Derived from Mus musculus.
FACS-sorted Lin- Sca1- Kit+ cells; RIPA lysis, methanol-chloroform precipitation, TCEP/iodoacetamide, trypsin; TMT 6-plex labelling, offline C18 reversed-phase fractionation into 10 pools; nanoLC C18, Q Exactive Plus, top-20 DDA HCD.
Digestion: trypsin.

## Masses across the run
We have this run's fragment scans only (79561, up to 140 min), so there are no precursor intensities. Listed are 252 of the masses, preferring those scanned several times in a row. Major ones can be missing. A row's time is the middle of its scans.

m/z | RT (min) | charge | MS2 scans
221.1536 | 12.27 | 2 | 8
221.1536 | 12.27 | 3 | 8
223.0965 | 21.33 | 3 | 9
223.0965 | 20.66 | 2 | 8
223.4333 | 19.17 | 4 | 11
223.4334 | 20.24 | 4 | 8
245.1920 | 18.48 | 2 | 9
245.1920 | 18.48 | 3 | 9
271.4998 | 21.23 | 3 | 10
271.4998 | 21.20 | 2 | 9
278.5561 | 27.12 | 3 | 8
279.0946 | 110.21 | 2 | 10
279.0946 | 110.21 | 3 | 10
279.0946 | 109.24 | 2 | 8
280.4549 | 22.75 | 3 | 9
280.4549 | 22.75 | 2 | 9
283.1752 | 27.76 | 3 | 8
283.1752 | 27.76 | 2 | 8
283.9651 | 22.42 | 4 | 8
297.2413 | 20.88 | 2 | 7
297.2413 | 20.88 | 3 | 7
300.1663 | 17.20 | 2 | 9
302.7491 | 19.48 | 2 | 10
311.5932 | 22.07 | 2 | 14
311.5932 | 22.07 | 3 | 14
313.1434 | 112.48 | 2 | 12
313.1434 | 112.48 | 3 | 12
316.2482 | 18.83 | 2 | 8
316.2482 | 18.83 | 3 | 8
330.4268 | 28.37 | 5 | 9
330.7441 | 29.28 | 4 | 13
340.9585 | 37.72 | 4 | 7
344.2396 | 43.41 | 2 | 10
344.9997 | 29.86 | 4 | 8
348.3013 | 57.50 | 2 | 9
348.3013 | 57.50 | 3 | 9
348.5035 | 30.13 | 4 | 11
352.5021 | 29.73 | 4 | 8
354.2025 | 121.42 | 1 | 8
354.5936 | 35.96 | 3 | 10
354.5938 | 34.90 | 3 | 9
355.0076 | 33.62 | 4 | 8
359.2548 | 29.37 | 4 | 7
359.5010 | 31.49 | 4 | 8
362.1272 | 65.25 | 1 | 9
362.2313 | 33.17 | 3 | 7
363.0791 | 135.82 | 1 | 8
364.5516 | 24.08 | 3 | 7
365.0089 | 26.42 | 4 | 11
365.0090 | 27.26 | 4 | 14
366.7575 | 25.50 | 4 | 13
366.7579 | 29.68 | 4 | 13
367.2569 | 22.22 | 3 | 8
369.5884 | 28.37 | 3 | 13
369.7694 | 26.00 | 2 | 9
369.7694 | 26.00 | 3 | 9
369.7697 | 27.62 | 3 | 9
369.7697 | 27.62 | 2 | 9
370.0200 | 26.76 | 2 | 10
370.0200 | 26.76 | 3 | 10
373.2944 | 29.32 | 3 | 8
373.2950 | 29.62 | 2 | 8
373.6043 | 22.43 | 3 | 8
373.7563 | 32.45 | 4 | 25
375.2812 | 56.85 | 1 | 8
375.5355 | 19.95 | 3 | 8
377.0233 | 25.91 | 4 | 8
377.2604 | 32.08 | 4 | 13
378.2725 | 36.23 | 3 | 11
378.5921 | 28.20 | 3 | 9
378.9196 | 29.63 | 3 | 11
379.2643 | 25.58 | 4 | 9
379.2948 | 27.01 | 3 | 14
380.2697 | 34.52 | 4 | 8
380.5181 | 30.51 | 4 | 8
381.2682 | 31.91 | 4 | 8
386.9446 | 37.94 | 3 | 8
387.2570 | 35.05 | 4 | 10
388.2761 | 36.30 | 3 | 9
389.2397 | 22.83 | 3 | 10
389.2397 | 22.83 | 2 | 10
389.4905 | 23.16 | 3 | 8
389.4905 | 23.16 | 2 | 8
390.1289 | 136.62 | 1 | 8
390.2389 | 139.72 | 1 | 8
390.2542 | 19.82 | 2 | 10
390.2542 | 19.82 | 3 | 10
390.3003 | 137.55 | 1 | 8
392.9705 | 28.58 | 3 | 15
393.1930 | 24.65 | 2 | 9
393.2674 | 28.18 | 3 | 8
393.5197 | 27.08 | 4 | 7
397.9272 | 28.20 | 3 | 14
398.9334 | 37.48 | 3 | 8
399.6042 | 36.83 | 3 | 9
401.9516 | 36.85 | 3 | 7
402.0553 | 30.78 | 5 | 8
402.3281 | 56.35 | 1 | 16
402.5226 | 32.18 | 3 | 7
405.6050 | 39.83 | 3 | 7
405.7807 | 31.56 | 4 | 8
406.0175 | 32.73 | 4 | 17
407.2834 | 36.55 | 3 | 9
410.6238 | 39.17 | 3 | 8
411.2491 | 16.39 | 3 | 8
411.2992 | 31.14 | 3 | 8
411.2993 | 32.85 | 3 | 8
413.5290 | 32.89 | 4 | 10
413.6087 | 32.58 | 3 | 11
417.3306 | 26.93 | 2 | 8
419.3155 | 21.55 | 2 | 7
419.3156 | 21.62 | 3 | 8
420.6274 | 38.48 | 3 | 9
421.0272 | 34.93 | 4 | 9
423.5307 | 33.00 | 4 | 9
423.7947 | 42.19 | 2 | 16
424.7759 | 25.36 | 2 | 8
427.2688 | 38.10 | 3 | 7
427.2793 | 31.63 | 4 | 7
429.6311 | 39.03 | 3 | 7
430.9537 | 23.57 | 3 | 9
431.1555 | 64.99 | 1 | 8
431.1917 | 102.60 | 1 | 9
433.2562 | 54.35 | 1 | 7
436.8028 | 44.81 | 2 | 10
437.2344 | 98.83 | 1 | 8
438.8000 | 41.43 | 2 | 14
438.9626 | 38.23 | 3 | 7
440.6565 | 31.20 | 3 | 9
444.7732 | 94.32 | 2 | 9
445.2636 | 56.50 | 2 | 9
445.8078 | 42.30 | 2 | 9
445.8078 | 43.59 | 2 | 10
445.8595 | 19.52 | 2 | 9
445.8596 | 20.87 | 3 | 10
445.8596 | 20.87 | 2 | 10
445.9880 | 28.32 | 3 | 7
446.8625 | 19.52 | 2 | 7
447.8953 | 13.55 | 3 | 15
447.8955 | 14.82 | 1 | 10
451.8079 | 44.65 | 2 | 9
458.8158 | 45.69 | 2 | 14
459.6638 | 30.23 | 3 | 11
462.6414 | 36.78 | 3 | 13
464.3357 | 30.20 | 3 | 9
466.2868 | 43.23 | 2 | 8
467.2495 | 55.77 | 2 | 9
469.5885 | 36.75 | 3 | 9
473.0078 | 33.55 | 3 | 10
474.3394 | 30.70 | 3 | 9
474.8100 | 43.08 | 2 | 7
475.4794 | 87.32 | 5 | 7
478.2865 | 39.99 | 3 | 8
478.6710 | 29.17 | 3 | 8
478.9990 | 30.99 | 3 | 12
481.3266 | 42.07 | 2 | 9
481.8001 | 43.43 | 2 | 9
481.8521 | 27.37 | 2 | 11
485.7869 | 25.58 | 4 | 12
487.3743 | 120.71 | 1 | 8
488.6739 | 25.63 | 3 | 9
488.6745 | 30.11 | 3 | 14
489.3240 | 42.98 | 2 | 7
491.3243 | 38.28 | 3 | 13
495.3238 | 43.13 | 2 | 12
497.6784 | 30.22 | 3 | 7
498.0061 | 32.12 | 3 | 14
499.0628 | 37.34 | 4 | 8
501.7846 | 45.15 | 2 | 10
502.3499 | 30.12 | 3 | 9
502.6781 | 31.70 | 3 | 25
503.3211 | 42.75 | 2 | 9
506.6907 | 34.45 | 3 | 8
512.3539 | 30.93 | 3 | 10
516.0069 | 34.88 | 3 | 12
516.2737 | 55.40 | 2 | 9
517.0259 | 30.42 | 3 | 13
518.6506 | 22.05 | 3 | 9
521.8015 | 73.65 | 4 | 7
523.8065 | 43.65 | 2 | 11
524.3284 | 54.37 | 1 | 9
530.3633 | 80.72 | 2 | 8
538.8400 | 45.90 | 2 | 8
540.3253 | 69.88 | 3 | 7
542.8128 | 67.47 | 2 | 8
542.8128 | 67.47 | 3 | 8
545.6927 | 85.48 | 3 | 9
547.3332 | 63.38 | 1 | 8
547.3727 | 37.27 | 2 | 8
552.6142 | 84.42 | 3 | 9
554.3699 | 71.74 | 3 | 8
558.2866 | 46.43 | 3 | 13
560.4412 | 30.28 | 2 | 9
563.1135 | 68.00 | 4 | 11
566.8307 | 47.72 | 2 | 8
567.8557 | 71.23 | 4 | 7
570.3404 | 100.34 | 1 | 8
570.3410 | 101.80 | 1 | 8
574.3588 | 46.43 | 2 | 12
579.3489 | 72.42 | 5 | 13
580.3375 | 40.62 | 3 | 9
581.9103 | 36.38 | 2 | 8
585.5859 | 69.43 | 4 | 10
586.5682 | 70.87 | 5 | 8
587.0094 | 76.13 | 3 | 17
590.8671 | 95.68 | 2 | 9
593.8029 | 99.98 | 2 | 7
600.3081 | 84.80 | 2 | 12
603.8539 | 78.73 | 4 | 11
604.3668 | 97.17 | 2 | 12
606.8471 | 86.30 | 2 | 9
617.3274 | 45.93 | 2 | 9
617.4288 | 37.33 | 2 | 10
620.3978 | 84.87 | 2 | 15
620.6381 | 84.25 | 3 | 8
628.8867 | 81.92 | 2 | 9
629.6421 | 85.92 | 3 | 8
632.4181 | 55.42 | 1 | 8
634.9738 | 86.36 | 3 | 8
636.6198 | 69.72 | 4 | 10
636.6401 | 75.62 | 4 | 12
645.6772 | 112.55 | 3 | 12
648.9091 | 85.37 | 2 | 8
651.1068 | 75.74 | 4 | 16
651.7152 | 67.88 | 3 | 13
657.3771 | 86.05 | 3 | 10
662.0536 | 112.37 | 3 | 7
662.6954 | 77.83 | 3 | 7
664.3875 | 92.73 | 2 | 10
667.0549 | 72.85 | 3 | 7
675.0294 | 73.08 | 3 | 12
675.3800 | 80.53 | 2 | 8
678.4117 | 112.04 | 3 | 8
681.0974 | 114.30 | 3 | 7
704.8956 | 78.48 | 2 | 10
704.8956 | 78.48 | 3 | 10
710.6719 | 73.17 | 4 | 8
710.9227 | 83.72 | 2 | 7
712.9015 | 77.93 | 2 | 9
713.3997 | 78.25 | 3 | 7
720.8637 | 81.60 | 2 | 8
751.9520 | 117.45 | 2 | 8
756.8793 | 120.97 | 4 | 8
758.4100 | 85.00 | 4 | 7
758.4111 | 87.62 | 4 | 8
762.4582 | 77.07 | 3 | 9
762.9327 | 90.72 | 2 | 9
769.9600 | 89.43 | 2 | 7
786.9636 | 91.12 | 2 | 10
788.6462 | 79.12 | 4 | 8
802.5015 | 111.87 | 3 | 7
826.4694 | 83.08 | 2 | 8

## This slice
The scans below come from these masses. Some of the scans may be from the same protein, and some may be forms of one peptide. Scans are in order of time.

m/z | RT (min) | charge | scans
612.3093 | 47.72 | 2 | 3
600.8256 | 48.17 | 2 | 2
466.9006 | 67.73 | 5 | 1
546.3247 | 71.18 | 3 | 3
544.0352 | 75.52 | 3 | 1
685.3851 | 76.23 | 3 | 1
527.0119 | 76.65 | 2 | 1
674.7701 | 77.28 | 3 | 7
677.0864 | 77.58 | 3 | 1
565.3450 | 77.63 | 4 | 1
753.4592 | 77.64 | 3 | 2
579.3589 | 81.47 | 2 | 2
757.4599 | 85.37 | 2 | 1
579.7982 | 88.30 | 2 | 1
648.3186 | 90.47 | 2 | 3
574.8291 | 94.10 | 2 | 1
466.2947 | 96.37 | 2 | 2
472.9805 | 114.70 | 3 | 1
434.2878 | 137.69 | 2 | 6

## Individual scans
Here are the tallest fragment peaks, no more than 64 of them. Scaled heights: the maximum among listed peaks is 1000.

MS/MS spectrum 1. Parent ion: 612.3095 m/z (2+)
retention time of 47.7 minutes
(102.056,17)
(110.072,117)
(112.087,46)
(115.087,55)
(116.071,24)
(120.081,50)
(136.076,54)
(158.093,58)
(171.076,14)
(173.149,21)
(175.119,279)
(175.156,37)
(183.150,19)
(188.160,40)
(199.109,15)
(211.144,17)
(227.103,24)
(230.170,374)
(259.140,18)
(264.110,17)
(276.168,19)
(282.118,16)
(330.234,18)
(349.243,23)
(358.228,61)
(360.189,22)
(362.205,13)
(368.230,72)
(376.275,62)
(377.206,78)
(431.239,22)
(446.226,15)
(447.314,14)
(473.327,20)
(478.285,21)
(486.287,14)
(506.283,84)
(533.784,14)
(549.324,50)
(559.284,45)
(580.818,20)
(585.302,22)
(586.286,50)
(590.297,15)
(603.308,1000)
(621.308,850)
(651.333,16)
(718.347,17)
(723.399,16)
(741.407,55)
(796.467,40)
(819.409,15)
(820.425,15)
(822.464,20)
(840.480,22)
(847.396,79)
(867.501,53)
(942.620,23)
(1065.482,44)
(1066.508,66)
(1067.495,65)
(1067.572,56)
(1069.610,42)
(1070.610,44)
ID: (+229.16)-FEDPETTR
ID confidence: 0.99
Protein: Eukaryotic translation initiation factor 3 subunit E (Eif3e, P60229)
Assigned peaks: 175.119 = y1 +R, 276.168 = y2 +T, 603.308 = y5 +PET, 506.283 = b2 +(+229.16)-FE, 621.308 = b3 +D, 847.396 = b5 +PE, 158.093 = y1-NH3, 259.140 = y2-NH3, 360.189 = y3-NH3, 585.302 = y5-H2O, 586.286 = y5-NH3, 349.243 = a1, 478.285 = a2, 819.409 = a5, 199.109 = int. PE-CO, 227.103 = int. PE, 102.056 = immonium E, 112.087 = immonium R-NH3, 120.081 = immonium F, 230.170 = intact tag

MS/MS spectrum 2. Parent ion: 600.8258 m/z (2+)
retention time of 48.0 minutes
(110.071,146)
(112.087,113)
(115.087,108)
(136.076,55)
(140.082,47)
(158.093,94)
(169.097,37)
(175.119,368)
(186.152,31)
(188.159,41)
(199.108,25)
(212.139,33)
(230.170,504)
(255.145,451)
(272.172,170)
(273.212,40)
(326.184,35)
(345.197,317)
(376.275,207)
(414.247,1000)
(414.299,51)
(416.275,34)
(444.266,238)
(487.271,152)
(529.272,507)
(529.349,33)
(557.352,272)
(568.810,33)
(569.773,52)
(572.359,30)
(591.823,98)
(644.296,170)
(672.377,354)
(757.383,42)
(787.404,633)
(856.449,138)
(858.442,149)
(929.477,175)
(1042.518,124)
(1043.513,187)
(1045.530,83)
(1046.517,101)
ID: (+229.16)-ALEEDAAPR
ID confidence: 0.40
Also possible: (+229.16)-ALEEADAPR 0.35
These differ by one swap of neighbours.
Assigned peaks for the leading candidate: 175.119 = y1 +R, 272.172 = y2 +P, 414.247 = y4 +AA, 529.272 = y5 +D, 672.377 = b4, 787.404 = b5 +D, 858.442 = b6 +A, 929.477 = b7 +A, 158.093 = y1-NH3, 255.145 = y2-NH3, 326.184 = y3-NH3, 273.212 = a1, 591.823 = p-H2O^2+, 169.097 = int. AP, 112.087 = immonium R-NH3, 230.170 = intact tag

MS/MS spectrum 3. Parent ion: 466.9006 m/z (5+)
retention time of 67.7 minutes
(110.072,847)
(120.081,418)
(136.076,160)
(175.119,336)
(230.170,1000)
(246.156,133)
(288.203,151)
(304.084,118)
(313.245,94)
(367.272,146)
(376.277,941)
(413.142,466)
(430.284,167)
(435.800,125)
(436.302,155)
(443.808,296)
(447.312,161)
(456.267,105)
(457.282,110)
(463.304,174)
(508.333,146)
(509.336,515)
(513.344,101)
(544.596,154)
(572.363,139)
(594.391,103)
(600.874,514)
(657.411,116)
ID: (+229.16)-ISVK(+229.16)EQGLFHK(+229.16)K(+229.16)
ID confidence: 0.99
Protein: Intermembrane lipid transfer protein VPS13C (Vps13c, Q8BX70)
Assigned peaks: 376.277 = y1 +K(+229.16), 367.272 = y2^2+ +K(+229.16), 435.800 = y3^2+ +H, 509.336 = y4^2+ +F, 594.391 = y6^2+ +GL, 430.284 = b2 +(+229.16)-IS, 443.808 = b4^2+ +VK(+229.16), 508.333 = b5^2+ +E, 572.363 = b6^2+ +Q, 600.874 = b7^2+ +G, 657.411 = b8^2+ +L, 463.304 = p-H2O^5+, 110.072 = immonium H, 120.081 = immonium F, 230.170 = intact tag

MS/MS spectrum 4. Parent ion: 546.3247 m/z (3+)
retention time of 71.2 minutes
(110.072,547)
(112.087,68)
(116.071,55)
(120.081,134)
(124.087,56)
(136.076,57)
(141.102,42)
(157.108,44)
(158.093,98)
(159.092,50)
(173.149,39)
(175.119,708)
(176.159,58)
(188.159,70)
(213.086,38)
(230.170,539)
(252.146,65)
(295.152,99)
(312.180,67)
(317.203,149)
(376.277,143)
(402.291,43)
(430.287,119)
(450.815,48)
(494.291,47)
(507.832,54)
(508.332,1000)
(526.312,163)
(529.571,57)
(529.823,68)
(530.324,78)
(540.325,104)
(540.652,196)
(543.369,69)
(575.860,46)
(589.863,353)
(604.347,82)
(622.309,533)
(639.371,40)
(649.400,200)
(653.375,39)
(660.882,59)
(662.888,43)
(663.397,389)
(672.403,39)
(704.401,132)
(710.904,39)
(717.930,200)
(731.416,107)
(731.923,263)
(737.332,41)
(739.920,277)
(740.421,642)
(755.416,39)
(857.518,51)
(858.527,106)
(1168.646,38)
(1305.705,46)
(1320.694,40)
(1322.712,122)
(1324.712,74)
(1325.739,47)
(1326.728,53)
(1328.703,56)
ID: (+229.16)-SIIK(+229.16)DYFHR
ID confidence: 0.99
Protein: Glycine amidinotransferase, mitochondrial (Gatm, Q9D964)
Assigned peaks: 175.119 = y1 +R, 312.180 = y2 +H, 622.309 = y4 +YF, 737.332 = y5 +D, 604.347 = y7^2+ +IK(+229.16), 660.882 = y8^2+ +I, 317.203 = b1 +(+229.16)-S, 430.287 = b2 +I, 543.369 = b3 +I, 450.815 = b4^2+ +K(+229.16), 508.332 = b5^2+ +D, 589.863 = b6^2+ +Y, 663.397 = b7^2+ +F, 731.923 = b8^2+ +H, 157.108 = y1-H2O, 158.093 = y1-NH3, 295.152 = y2-NH3, 402.291 = a2, 540.325 = p-H2O^3+, 540.652 = p-NH3^3+, 110.072 = immonium H, 112.087 = immonium R-NH3, 120.081 = immonium F, 136.076 = immonium Y, 230.170 = intact tag

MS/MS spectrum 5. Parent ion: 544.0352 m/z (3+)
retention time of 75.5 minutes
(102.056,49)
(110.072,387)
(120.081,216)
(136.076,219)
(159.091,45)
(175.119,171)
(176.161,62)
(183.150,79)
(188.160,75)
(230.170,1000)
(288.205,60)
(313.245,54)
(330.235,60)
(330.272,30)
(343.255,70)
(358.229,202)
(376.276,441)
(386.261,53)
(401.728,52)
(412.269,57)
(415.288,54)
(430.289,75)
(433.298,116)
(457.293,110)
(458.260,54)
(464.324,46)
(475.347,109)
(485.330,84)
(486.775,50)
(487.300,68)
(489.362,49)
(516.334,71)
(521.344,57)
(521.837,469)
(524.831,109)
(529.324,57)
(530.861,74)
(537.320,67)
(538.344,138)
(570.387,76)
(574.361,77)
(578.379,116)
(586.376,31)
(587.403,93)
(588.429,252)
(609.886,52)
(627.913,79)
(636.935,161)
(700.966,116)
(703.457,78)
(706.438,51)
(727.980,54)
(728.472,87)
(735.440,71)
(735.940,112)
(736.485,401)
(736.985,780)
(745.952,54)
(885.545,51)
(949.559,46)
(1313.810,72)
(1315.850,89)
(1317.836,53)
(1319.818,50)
ID: (+229.16)-QVLK(+229.16)DLVK(+229.16)
ID confidence: 0.99
Protein: Eukaryotic translation initiation factor 3 subunit E (Eif3e, P60229)
Assigned peaks: 376.276 = y1 +K(+229.16), 475.347 = y2 +V, 588.429 = y3 +L, 703.457 = y4 +D, 530.861 = y5^2+ +K(+229.16), 587.403 = y6^2+ +L, 636.935 = y7^2+ +V, 358.229 = b1 +(+229.16)-Q, 457.293 = b2 +V, 570.387 = b3 +L, 464.324 = b4^2+ +K(+229.16), 521.837 = b5^2+ +D, 578.379 = b6^2+ +L, 627.913 = b7^2+ +V, 330.235 = a1, 586.376 = int. LK(+229.16)D, 230.170 = intact tag

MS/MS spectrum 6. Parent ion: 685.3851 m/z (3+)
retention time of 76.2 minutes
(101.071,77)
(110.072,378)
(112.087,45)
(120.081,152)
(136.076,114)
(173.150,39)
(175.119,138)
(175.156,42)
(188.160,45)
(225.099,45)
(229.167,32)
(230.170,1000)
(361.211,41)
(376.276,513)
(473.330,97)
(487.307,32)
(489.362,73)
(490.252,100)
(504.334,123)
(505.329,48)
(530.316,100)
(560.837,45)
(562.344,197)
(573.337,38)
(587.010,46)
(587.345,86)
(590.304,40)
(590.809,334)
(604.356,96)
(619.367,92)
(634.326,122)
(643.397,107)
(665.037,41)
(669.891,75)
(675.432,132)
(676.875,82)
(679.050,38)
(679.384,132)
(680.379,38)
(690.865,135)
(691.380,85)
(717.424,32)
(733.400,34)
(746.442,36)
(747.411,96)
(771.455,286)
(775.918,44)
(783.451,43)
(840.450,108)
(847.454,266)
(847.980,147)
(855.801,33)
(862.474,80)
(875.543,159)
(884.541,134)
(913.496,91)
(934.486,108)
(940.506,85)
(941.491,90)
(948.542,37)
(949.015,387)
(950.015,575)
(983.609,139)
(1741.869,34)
ID: (+229.16)-SNVLQIVHSPMDQK(+229.16)
ID confidence: 0.99
Protein: SLAM family member 5 (Cd84, Q18PI6)
Assigned peaks: 376.276 = y1 +K(+229.16), 504.334 = y2 +Q, 619.367 = y3 +D, 847.454 = y5 +PM, 934.486 = y6 +S, 530.316 = b3 +(+229.16)-SNV, 643.397 = b4 +L, 771.455 = b5 +Q, 884.541 = b6 +I, 983.609 = b7 +V, 560.837 = b8^2+ +H, 604.356 = b9^2+ +S, 775.918 = b12^2+ +PMD, 487.307 = y2-NH3, 679.384 = p-H2O^3+, 101.071 = immonium Q, 110.072 = immonium H, 230.170 = intact tag

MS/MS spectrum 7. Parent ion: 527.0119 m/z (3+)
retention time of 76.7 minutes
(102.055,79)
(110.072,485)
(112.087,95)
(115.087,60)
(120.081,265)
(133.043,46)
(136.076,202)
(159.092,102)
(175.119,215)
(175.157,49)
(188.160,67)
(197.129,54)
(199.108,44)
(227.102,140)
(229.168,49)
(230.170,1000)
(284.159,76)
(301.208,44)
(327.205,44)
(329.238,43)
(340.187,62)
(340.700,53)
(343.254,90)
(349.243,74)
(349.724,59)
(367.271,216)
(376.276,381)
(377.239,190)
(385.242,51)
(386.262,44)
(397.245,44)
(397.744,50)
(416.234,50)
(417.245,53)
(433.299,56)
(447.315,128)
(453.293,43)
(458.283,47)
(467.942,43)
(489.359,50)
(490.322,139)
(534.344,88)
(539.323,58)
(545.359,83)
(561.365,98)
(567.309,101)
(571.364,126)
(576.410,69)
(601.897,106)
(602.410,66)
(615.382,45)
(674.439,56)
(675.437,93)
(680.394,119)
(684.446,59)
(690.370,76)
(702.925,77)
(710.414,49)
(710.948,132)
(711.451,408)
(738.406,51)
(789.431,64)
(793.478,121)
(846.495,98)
ID: (+229.16)-FLALGDK(+229.16)K(+229.16)
ID confidence: 0.98
Protein: Phosphatidylinositol 3,4,5-trisphosphate 5-phosphatase 1 (Inpp5d, Q9ES52)
Assigned peaks: 376.276 = y1 +K(+229.16), 367.271 = y2^2+ +K(+229.16), 453.293 = y4^2+ +GD, 545.359 = y6^2+ +AL, 601.897 = y7^2+ +L, 377.239 = b1 +(+229.16)-F, 490.322 = b2 +L, 561.365 = b3 +A, 674.439 = b4 +L, 846.495 = b6 +GD, 349.243 = a1, 120.081 = immonium F, 230.170 = intact tag

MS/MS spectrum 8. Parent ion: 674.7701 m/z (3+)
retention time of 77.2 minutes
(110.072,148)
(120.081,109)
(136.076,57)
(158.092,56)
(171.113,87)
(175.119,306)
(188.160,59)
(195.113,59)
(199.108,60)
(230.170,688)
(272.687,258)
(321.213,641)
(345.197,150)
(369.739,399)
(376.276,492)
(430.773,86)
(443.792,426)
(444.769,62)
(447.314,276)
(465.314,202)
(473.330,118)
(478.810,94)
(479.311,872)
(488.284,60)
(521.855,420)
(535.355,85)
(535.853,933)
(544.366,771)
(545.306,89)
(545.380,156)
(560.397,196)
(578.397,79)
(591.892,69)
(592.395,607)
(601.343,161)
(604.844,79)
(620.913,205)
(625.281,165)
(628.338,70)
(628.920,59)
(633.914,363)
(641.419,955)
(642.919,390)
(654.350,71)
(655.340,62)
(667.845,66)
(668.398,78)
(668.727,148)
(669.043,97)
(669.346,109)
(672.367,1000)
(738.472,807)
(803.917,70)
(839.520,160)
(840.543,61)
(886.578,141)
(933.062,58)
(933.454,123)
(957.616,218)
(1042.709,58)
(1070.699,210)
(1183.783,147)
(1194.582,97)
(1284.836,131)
ID: (+229.16)-GK(+229.16)LEAIITPPPAK(+229.16)
ID confidence: 0.99
Protein: Core histone macro-H2A.1 (Macroh2a1, Q9QZQ8)
Assigned peaks: 376.276 = y1 +K(+229.16), 447.314 = y2 +A, 544.366 = y3 +P, 272.687 = y3^2+, 641.419 = y4 +P, 321.213 = y4^2+, 738.472 = y5 +P, 369.739 = y5^2+, 839.520 = y6 +T, 886.578 = b4, 443.792 = b4^2+, 957.616 = b5 +A, 479.311 = b5^2+, 1070.699 = b6 +I, 535.853 = b6^2+, 1183.783 = b7 +I, 592.395 = b7^2+, 1284.836 = b8 +T, 642.919 = b8^2+, 633.914 = b8-H2O^2+, 1042.709 = a6, 171.113 = int. TP-CO, 195.113 = int. PP, 199.108 = int. TP, 230.170 = intact tag

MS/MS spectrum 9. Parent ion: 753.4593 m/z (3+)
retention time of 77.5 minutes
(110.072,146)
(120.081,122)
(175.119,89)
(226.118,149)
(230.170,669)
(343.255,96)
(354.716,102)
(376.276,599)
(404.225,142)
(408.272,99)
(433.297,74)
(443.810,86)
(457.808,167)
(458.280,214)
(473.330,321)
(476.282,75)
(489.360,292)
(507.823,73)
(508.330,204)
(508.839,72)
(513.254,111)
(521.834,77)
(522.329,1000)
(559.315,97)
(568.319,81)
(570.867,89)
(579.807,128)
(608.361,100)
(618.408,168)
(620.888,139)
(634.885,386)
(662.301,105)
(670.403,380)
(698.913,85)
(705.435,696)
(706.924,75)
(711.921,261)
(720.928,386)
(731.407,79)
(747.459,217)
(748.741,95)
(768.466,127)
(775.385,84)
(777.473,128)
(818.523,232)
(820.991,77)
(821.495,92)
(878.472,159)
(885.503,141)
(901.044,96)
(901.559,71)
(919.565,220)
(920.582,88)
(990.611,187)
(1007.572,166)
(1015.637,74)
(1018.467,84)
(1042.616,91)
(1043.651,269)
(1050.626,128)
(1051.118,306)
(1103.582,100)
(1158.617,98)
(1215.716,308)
ID: (+229.16)-LDK(+229.16)VEPQATISEIK(+229.16)
ID confidence: 0.99
Protein: Very-long-chain enoyl-CoA reductase (Tecr, Q9CY27)
Assigned peaks: 376.276 = y1 +K(+229.16), 489.360 = y2 +I, 618.408 = y3 +E, 705.435 = y4 +S, 818.523 = y5 +I, 919.565 = y6 +T, 990.611 = y7 +A, 1215.716 = y9 +PQ, 608.361 = y9^2+, 901.044 = y12^2+ +K(+229.16)VE, 343.255 = b1 +(+229.16)-L, 458.280 = b2 +D, 408.272 = b3^2+ +K(+229.16), 457.808 = b4^2+ +V, 1043.651 = b5 +E, 522.329 = b5^2+, 634.885 = b7^2+ +PQ, 670.403 = b8^2+ +A, 720.928 = b9^2+ +T, 777.473 = b10^2+ +I, 820.991 = b11^2+ +S, 885.503 = b12^2+ +E, 901.559 = y6-H2O, 711.921 = b9-H2O^2+, 768.466 = b10-H2O^2+, 747.459 = p-H2O^3+, 226.118 = int. PQ, 230.170 = intact tag, 821.495 = b11^2+ 13C

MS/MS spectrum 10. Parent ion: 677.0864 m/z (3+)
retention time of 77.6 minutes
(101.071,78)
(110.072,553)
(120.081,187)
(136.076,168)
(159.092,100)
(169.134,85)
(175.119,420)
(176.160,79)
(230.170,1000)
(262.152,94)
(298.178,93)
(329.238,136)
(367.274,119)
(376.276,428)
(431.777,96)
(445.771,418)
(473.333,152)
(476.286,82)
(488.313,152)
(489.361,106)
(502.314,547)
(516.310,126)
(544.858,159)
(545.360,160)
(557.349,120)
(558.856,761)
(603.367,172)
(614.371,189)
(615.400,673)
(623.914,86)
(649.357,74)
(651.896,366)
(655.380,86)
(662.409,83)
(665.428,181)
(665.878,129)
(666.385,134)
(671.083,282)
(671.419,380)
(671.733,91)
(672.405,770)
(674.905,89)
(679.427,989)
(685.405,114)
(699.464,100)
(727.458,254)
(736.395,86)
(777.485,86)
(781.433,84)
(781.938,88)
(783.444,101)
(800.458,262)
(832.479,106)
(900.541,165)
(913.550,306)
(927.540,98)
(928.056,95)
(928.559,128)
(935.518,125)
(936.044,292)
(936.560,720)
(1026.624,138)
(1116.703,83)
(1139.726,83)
ID: (+229.16)-SSK(+229.16)ELLLQPVTISR
ID confidence: 0.99
Protein: Actin-related protein 2/3 complex subunit 4 (Arpc4, P59999)
Assigned peaks: 175.119 = y1 +R, 262.152 = y2 +S, 476.286 = y4 +TI, 672.405 = y6 +PV, 800.458 = y7 +Q, 913.550 = y8 +L, 1026.624 = y9 +L, 1139.726 = y10 +L, 445.771 = b4^2+, 502.314 = b5^2+ +L, 1116.703 = b6 +L, 558.856 = b6^2+, 615.400 = b7^2+ +L, 679.427 = b8^2+ +Q, 777.485 = b10^2+ +PV, 928.056 = b13^2+ +TIS, 557.349 = y5-H2O, 655.380 = y6-NH3, 783.444 = y7-NH3, 671.083 = p-H2O^3+, 671.419 = p-NH3^3+, 298.178 = int. PVT, 101.071 = immonium Q, 230.170 = intact tag, 928.559 = b13^2+ 13C

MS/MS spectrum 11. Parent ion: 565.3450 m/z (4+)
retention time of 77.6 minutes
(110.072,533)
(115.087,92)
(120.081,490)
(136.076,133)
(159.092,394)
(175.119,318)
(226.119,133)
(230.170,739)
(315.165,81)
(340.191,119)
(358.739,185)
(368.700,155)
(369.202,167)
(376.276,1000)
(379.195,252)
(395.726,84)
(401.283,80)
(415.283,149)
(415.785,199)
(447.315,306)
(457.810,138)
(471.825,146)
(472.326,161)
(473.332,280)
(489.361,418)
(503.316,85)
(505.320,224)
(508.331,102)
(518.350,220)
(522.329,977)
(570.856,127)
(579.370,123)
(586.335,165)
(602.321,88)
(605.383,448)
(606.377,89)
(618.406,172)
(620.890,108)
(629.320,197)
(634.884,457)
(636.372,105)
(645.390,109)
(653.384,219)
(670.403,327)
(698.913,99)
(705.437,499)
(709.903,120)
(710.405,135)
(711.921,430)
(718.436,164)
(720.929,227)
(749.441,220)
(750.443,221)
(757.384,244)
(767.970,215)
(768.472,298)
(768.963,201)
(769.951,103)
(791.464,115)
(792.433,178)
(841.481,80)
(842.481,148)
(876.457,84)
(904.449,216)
The same neutral mass as scan 9, at another charge and at about the same time. Recurring here: that scan's b5^2+, b7^2+, b8^2+, b9^2+, y1, y2, y3 and y4.
ID: (+229.16)-LDK(+229.16)VEPQATISEIK(+229.16)
ID confidence: 0.99
Protein: Very-long-chain enoyl-CoA reductase (Tecr, Q9CY27)
Assigned peaks: 376.276 = y1 +K(+229.16), 489.361 = y2 +I, 618.406 = y3 +E, 705.437 = y4 +S, 457.810 = b4^2+, 522.329 = b5^2+ +E, 570.856 = b6^2+ +P, 634.884 = b7^2+ +Q, 670.403 = b8^2+ +A, 720.929 = b9^2+ +T, 711.921 = b9-H2O^2+, 768.472 = b10-H2O^2+, 768.963 = b10-NH3^2+, 230.170 = intact tag

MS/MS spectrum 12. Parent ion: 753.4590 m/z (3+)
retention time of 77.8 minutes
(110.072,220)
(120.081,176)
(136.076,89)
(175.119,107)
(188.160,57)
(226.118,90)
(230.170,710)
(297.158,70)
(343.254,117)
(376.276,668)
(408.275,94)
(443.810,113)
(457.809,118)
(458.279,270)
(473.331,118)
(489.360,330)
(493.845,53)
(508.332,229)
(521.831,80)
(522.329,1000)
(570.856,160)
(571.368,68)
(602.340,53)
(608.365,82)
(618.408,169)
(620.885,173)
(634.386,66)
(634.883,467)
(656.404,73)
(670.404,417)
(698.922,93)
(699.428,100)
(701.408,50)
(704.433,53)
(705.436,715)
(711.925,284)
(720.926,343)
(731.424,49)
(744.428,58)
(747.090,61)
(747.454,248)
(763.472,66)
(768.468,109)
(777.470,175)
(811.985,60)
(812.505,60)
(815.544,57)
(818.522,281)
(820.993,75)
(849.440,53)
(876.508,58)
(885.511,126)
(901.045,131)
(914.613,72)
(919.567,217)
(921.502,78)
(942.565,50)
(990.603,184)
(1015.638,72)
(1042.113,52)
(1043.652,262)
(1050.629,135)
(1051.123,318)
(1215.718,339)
Same precursor as scan 9 and at about the same time. Recurring here: that scan's y3, y4, y5, y6, y7, y9, y9^2+ and y12^2+.
ID: (+229.16)-LDK(+229.16)VEPQATISEIK(+229.16)
ID confidence: 0.99
Protein: Very-long-chain enoyl-CoA reductase (Tecr, Q9CY27)
Assigned peaks: 376.276 = y1 +K(+229.16), 489.360 = y2 +I, 618.408 = y3 +E, 705.436 = y4 +S, 818.522 = y5 +I, 919.567 = y6 +T, 990.603 = y7 +A, 1215.718 = y9 +PQ, 608.365 = y9^2+, 901.045 = y12^2+ +K(+229.16)VE, 343.254 = b1 +(+229.16)-L, 458.279 = b2 +D, 815.544 = b3 +K(+229.16), 408.275 = b3^2+, 914.613 = b4 +V, 457.809 = b4^2+, 1043.652 = b5 +E, 522.329 = b5^2+, 570.856 = b6^2+ +P, 634.883 = b7^2+ +Q, 670.404 = b8^2+ +A, 720.926 = b9^2+ +T, 777.470 = b10^2+ +I, 820.993 = b11^2+ +S, 885.511 = b12^2+ +E, 711.925 = b9-H2O^2+, 768.468 = b10-H2O^2+, 811.985 = b11-H2O^2+, 876.508 = b12-H2O^2+, 747.454 = p-H2O^3+, 226.118 = int. PQ, 297.158 = int. PQA, 701.408 = int. DK(+229.16)VE, 230.170 = intact tag

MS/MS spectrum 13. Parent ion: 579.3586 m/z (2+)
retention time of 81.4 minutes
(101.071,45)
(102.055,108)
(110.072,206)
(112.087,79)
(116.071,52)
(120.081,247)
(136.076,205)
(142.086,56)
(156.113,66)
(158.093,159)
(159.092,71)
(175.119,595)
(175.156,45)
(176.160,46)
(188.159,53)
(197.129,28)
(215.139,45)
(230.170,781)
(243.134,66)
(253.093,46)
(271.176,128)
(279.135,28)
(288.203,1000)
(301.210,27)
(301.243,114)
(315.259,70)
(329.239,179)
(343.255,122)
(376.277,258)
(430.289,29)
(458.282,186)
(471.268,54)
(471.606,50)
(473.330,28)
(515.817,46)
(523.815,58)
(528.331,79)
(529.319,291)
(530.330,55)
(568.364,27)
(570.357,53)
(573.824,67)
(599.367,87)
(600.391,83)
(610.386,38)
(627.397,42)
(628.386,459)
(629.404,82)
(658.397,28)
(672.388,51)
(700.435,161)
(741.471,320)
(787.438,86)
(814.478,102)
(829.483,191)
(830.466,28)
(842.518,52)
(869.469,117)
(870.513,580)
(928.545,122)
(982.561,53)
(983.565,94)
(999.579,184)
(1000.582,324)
ID: (+229.16)-VEAVLELR
ID confidence: 0.99
Protein: Core histone macro-H2A.1 (Macroh2a1, Q9QZQ8)
Assigned peaks: 175.119 = y1 +R, 288.203 = y2 +L, 530.330 = y4 +LE, 629.404 = y5 +V, 700.435 = y6 +A, 829.483 = y7 +E, 329.239 = b1 +(+229.16)-V, 458.282 = b2 +E, 529.319 = b3 +A, 628.386 = b4 +V, 741.471 = b5 +L, 870.513 = b6 +E, 158.093 = y1-NH3, 271.176 = y2-NH3, 301.243 = a1, 430.289 = a2, 600.391 = a4, 842.518 = a6, 570.357 = p-H2O^2+, 215.139 = int. LE-CO, 243.134 = int. LE, 102.055 = immonium E, 112.087 = immonium R-NH3, 230.170 = intact tag

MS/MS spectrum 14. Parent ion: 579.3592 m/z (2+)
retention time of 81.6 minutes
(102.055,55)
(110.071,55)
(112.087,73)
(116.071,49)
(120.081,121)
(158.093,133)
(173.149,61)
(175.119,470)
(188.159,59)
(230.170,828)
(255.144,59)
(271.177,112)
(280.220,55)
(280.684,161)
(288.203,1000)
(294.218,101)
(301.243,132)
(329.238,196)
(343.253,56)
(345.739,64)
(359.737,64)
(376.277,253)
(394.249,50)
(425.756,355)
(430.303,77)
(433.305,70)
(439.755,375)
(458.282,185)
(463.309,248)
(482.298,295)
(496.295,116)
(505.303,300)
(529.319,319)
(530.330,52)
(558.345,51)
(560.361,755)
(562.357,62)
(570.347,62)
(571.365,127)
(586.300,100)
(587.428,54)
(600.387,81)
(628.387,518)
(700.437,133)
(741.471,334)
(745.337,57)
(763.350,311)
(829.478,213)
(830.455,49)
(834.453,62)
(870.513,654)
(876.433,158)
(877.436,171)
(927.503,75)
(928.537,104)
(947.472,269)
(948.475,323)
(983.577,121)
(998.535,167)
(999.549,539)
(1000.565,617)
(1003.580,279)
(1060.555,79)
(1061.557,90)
The same precursor as scan 13 and at about the same time. Shared peaks include that scan's b4, b5, b6, y1, y2, y4, y6 and y7.
ID: (+229.16)-VEAVLELR
ID confidence: 0.99
Protein: Core histone macro-H2A.1 (Macroh2a1, Q9QZQ8)
Assigned peaks: 175.119 = y1 +R, 288.203 = y2 +L, 530.330 = y4 +LE, 700.437 = y6 +AV, 829.478 = y7 +E, 329.238 = b1 +(+229.16)-V, 458.282 = b2 +E, 529.319 = b3 +A, 628.387 = b4 +V, 741.471 = b5 +L, 870.513 = b6 +E, 158.093 = y1-NH3, 271.177 = y2-NH3, 301.243 = a1, 102.055 = immonium E, 112.087 = immonium R-NH3, 230.170 = intact tag

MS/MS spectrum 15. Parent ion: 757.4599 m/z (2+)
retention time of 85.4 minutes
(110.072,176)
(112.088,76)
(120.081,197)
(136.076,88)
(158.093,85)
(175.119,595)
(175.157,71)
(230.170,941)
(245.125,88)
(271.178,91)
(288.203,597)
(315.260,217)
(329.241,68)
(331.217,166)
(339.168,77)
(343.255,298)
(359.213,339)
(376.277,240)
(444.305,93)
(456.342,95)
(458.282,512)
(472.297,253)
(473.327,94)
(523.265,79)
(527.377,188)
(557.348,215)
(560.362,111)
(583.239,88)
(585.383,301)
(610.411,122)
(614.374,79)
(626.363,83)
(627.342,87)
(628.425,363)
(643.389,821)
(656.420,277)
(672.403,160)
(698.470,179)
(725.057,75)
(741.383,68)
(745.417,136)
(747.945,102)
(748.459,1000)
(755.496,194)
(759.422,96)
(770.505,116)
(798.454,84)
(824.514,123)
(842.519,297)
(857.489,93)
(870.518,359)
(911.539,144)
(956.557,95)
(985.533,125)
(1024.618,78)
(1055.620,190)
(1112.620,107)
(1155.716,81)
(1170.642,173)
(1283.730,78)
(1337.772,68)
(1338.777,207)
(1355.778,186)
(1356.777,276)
ID: no peptide assigned

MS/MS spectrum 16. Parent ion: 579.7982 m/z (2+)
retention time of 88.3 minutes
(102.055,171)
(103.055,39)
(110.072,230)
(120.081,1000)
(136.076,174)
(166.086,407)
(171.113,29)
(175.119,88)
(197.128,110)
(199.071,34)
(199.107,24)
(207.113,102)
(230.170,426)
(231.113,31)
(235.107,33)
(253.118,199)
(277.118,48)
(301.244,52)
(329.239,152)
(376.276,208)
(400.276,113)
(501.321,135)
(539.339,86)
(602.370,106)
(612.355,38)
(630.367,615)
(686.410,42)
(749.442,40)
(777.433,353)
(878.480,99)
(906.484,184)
ID: (+229.16)-VATEFESF
ID confidence: 0.99
Protein: Caspase-3 (Casp3, P70677)
Assigned peaks: 166.086 = y1 +F, 253.118 = y2 +S, 329.239 = b1 +(+229.16)-V, 400.276 = b2 +A, 501.321 = b3 +T, 630.367 = b4 +E, 777.433 = b5 +F, 906.484 = b6 +E, 235.107 = y2-H2O, 612.355 = b4-H2O, 301.244 = a1, 602.370 = a4, 749.442 = a5, 878.480 = a6, 277.118 = int. EF, 102.055 = immonium E, 120.081 = immonium F, 230.170 = intact tag

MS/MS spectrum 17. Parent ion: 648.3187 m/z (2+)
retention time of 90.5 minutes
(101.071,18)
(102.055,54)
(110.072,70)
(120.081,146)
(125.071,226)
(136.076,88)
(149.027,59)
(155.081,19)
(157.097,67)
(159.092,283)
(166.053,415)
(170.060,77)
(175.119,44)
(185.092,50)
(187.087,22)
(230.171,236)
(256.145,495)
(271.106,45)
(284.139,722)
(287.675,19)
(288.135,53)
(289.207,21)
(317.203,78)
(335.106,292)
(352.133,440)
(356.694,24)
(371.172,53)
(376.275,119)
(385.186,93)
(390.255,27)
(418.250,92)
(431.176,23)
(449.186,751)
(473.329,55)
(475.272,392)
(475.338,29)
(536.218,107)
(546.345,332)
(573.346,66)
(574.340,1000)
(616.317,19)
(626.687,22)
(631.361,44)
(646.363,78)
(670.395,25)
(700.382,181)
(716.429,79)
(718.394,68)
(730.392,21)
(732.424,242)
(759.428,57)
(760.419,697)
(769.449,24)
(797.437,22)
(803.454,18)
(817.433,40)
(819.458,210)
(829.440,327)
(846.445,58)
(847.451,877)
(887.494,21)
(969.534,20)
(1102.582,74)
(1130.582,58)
ID: (+229.16)-STGVWSPWM(+15.99)
ID confidence: 0.99
Protein: Arylsulfatase B (Arsb, P50429)
Assigned peaks: 166.053 = y1 +M(+15.99), 352.133 = y2 +W, 449.186 = y3 +P, 536.218 = y4 +S, 317.203 = b1 +(+229.16)-S, 418.250 = b2 +T, 475.272 = b3 +G, 574.340 = b4 +V, 760.419 = b5 +W, 847.451 = b6 +S, 1130.582 = b8 +PW, 102.055 = y1-CH4SO, 288.135 = y2-CH4SO, 385.186 = y3-CH4SO, 431.176 = y3-H2O, 829.440 = b6-H2O, 289.207 = a1, 390.255 = a2, 546.345 = a4, 732.424 = a5, 819.458 = a6, 1102.582 = a8, 616.317 = p-CH4SO^2+, 157.097 = int. GV, 185.092 = int. SP, 256.145 = int. PW-CO, 284.139 = int. PW, 371.172 = int. WSP, 159.092 = immonium W, 230.171 = intact tag

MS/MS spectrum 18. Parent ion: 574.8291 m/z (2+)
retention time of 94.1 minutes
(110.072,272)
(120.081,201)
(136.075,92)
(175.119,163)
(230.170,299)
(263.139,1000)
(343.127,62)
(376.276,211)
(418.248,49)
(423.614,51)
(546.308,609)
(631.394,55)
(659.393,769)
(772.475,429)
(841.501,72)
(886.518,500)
ID: (+229.16)-STGALLNPF
ID confidence: 0.99
Protein: DNA polymerase alpha catalytic subunit (Pola1, P33609)
Assigned peaks: 263.139 = y2 +PF, 418.248 = b2 +(+229.16)-ST, 546.308 = b4 +GA, 659.393 = b5 +L, 772.475 = b6 +L, 886.518 = b7 +N, 631.394 = a5, 120.081 = immonium F, 230.170 = intact tag

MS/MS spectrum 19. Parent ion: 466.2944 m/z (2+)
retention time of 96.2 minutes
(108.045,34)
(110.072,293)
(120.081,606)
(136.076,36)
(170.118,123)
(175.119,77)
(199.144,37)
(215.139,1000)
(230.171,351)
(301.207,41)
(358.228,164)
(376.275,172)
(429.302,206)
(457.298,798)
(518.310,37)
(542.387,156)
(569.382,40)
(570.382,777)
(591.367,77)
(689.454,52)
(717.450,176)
ID: (+229.16)-AGVIFPV
ID confidence: 0.95
Protein: Core histone macro-H2A.1 (Macroh2a1, Q9QZQ8) (or a close relative)
Assigned peaks: 215.139 = y2 +PV, 301.207 = b1 +(+229.16)-A, 358.228 = b2 +G, 457.298 = b3 +V, 570.382 = b4 +I, 717.450 = b5 +F, 429.302 = a3, 542.387 = a4, 689.454 = a5, 120.081 = immonium F, 230.171 = intact tag

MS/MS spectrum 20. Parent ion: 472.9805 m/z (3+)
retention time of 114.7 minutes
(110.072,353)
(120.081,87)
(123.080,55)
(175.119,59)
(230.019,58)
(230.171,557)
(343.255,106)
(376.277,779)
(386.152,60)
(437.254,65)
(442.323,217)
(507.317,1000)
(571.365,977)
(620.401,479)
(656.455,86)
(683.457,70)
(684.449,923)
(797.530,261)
ID: (+229.16)-IVEILLMK(+229.16)
ID confidence: 0.99
Protein: RNA binding motif protein, X-linked-like-1 (Rbmxl1, Q91VM5)
Assigned peaks: 376.277 = y1 +K(+229.16), 507.317 = y2 +M, 620.401 = y3 +L, 343.255 = b1 +(+229.16)-I, 442.323 = b2 +V, 571.365 = b3 +E, 684.449 = b4 +I, 797.530 = b5 +L, 656.455 = a4, 230.171 = intact tag

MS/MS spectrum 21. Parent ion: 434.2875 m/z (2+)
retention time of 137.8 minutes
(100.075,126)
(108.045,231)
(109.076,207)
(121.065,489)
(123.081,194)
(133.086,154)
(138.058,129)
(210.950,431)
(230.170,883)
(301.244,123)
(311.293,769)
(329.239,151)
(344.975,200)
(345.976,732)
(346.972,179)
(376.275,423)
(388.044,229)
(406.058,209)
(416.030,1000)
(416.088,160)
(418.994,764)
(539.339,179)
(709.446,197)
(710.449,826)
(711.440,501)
ID: unknown

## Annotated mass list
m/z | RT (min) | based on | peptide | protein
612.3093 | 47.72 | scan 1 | (+229.16)-FEDPETTR | Eif3e
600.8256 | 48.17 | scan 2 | (+229.16)-ALEEDAAPR (only a guess) | -
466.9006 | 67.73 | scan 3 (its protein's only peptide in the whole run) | (+229.16)-ISVK(+229.16)EQGLFHK(+229.16)K(+229.16) | Vps13c (rests on one peptide)
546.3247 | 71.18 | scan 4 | (+229.16)-SIIK(+229.16)DYFHR | Gatm
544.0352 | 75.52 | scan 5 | (+229.16)-QVLK(+229.16)DLVK(+229.16) | Eif3e
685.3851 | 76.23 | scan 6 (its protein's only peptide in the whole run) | (+229.16)-SNVLQIVHSPMDQK(+229.16) | Cd84 (rests on one peptide)
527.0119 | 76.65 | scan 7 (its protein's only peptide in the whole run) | (+229.16)-FLALGDK(+229.16)K(+229.16) | Inpp5d (rests on one peptide)
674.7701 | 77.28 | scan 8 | (+229.16)-GK(+229.16)LEAIITPPPAK(+229.16) | Macroh2a1
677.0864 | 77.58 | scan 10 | (+229.16)-SSK(+229.16)ELLLQPVTISR | Arpc4
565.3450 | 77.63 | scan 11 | (+229.16)-LDK(+229.16)VEPQATISEIK(+229.16) | Tecr
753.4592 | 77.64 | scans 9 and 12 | (+229.16)-LDK(+229.16)VEPQATISEIK(+229.16) | Tecr
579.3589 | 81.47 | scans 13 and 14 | (+229.16)-VEAVLELR | Macroh2a1
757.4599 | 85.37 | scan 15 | unlabelled | -
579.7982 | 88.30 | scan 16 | (+229.16)-VATEFESF | Casp3
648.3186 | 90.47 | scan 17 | (+229.16)-STGVWSPWM(+15.99) | Arsb
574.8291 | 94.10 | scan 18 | (+229.16)-STGALLNPF | Pola1
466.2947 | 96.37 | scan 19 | (+229.16)-AGVIFPV | Macroh2a1 (or a close relative)
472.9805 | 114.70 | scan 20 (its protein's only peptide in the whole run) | (+229.16)-IVEILLMK(+229.16) | Rbmxl1 (rests on one peptide)
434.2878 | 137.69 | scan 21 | unlabelled | -

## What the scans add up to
- Scans 1 and 5: 2 peptides of Eukaryotic translation initiation factor 3 subunit E (Eif3e, P60229). These scans cover residues 95-102 and 272-279 of its 445 residues.
- Scans 8, 13, 14 and 19: 3 peptides of Core histone macro-H2A.1 (Macroh2a1, Q9QZQ8). These scans cover residues 19-25, 122-134 and 239-246 of its 369 residues. 1 of the peptides could also come from a close relative.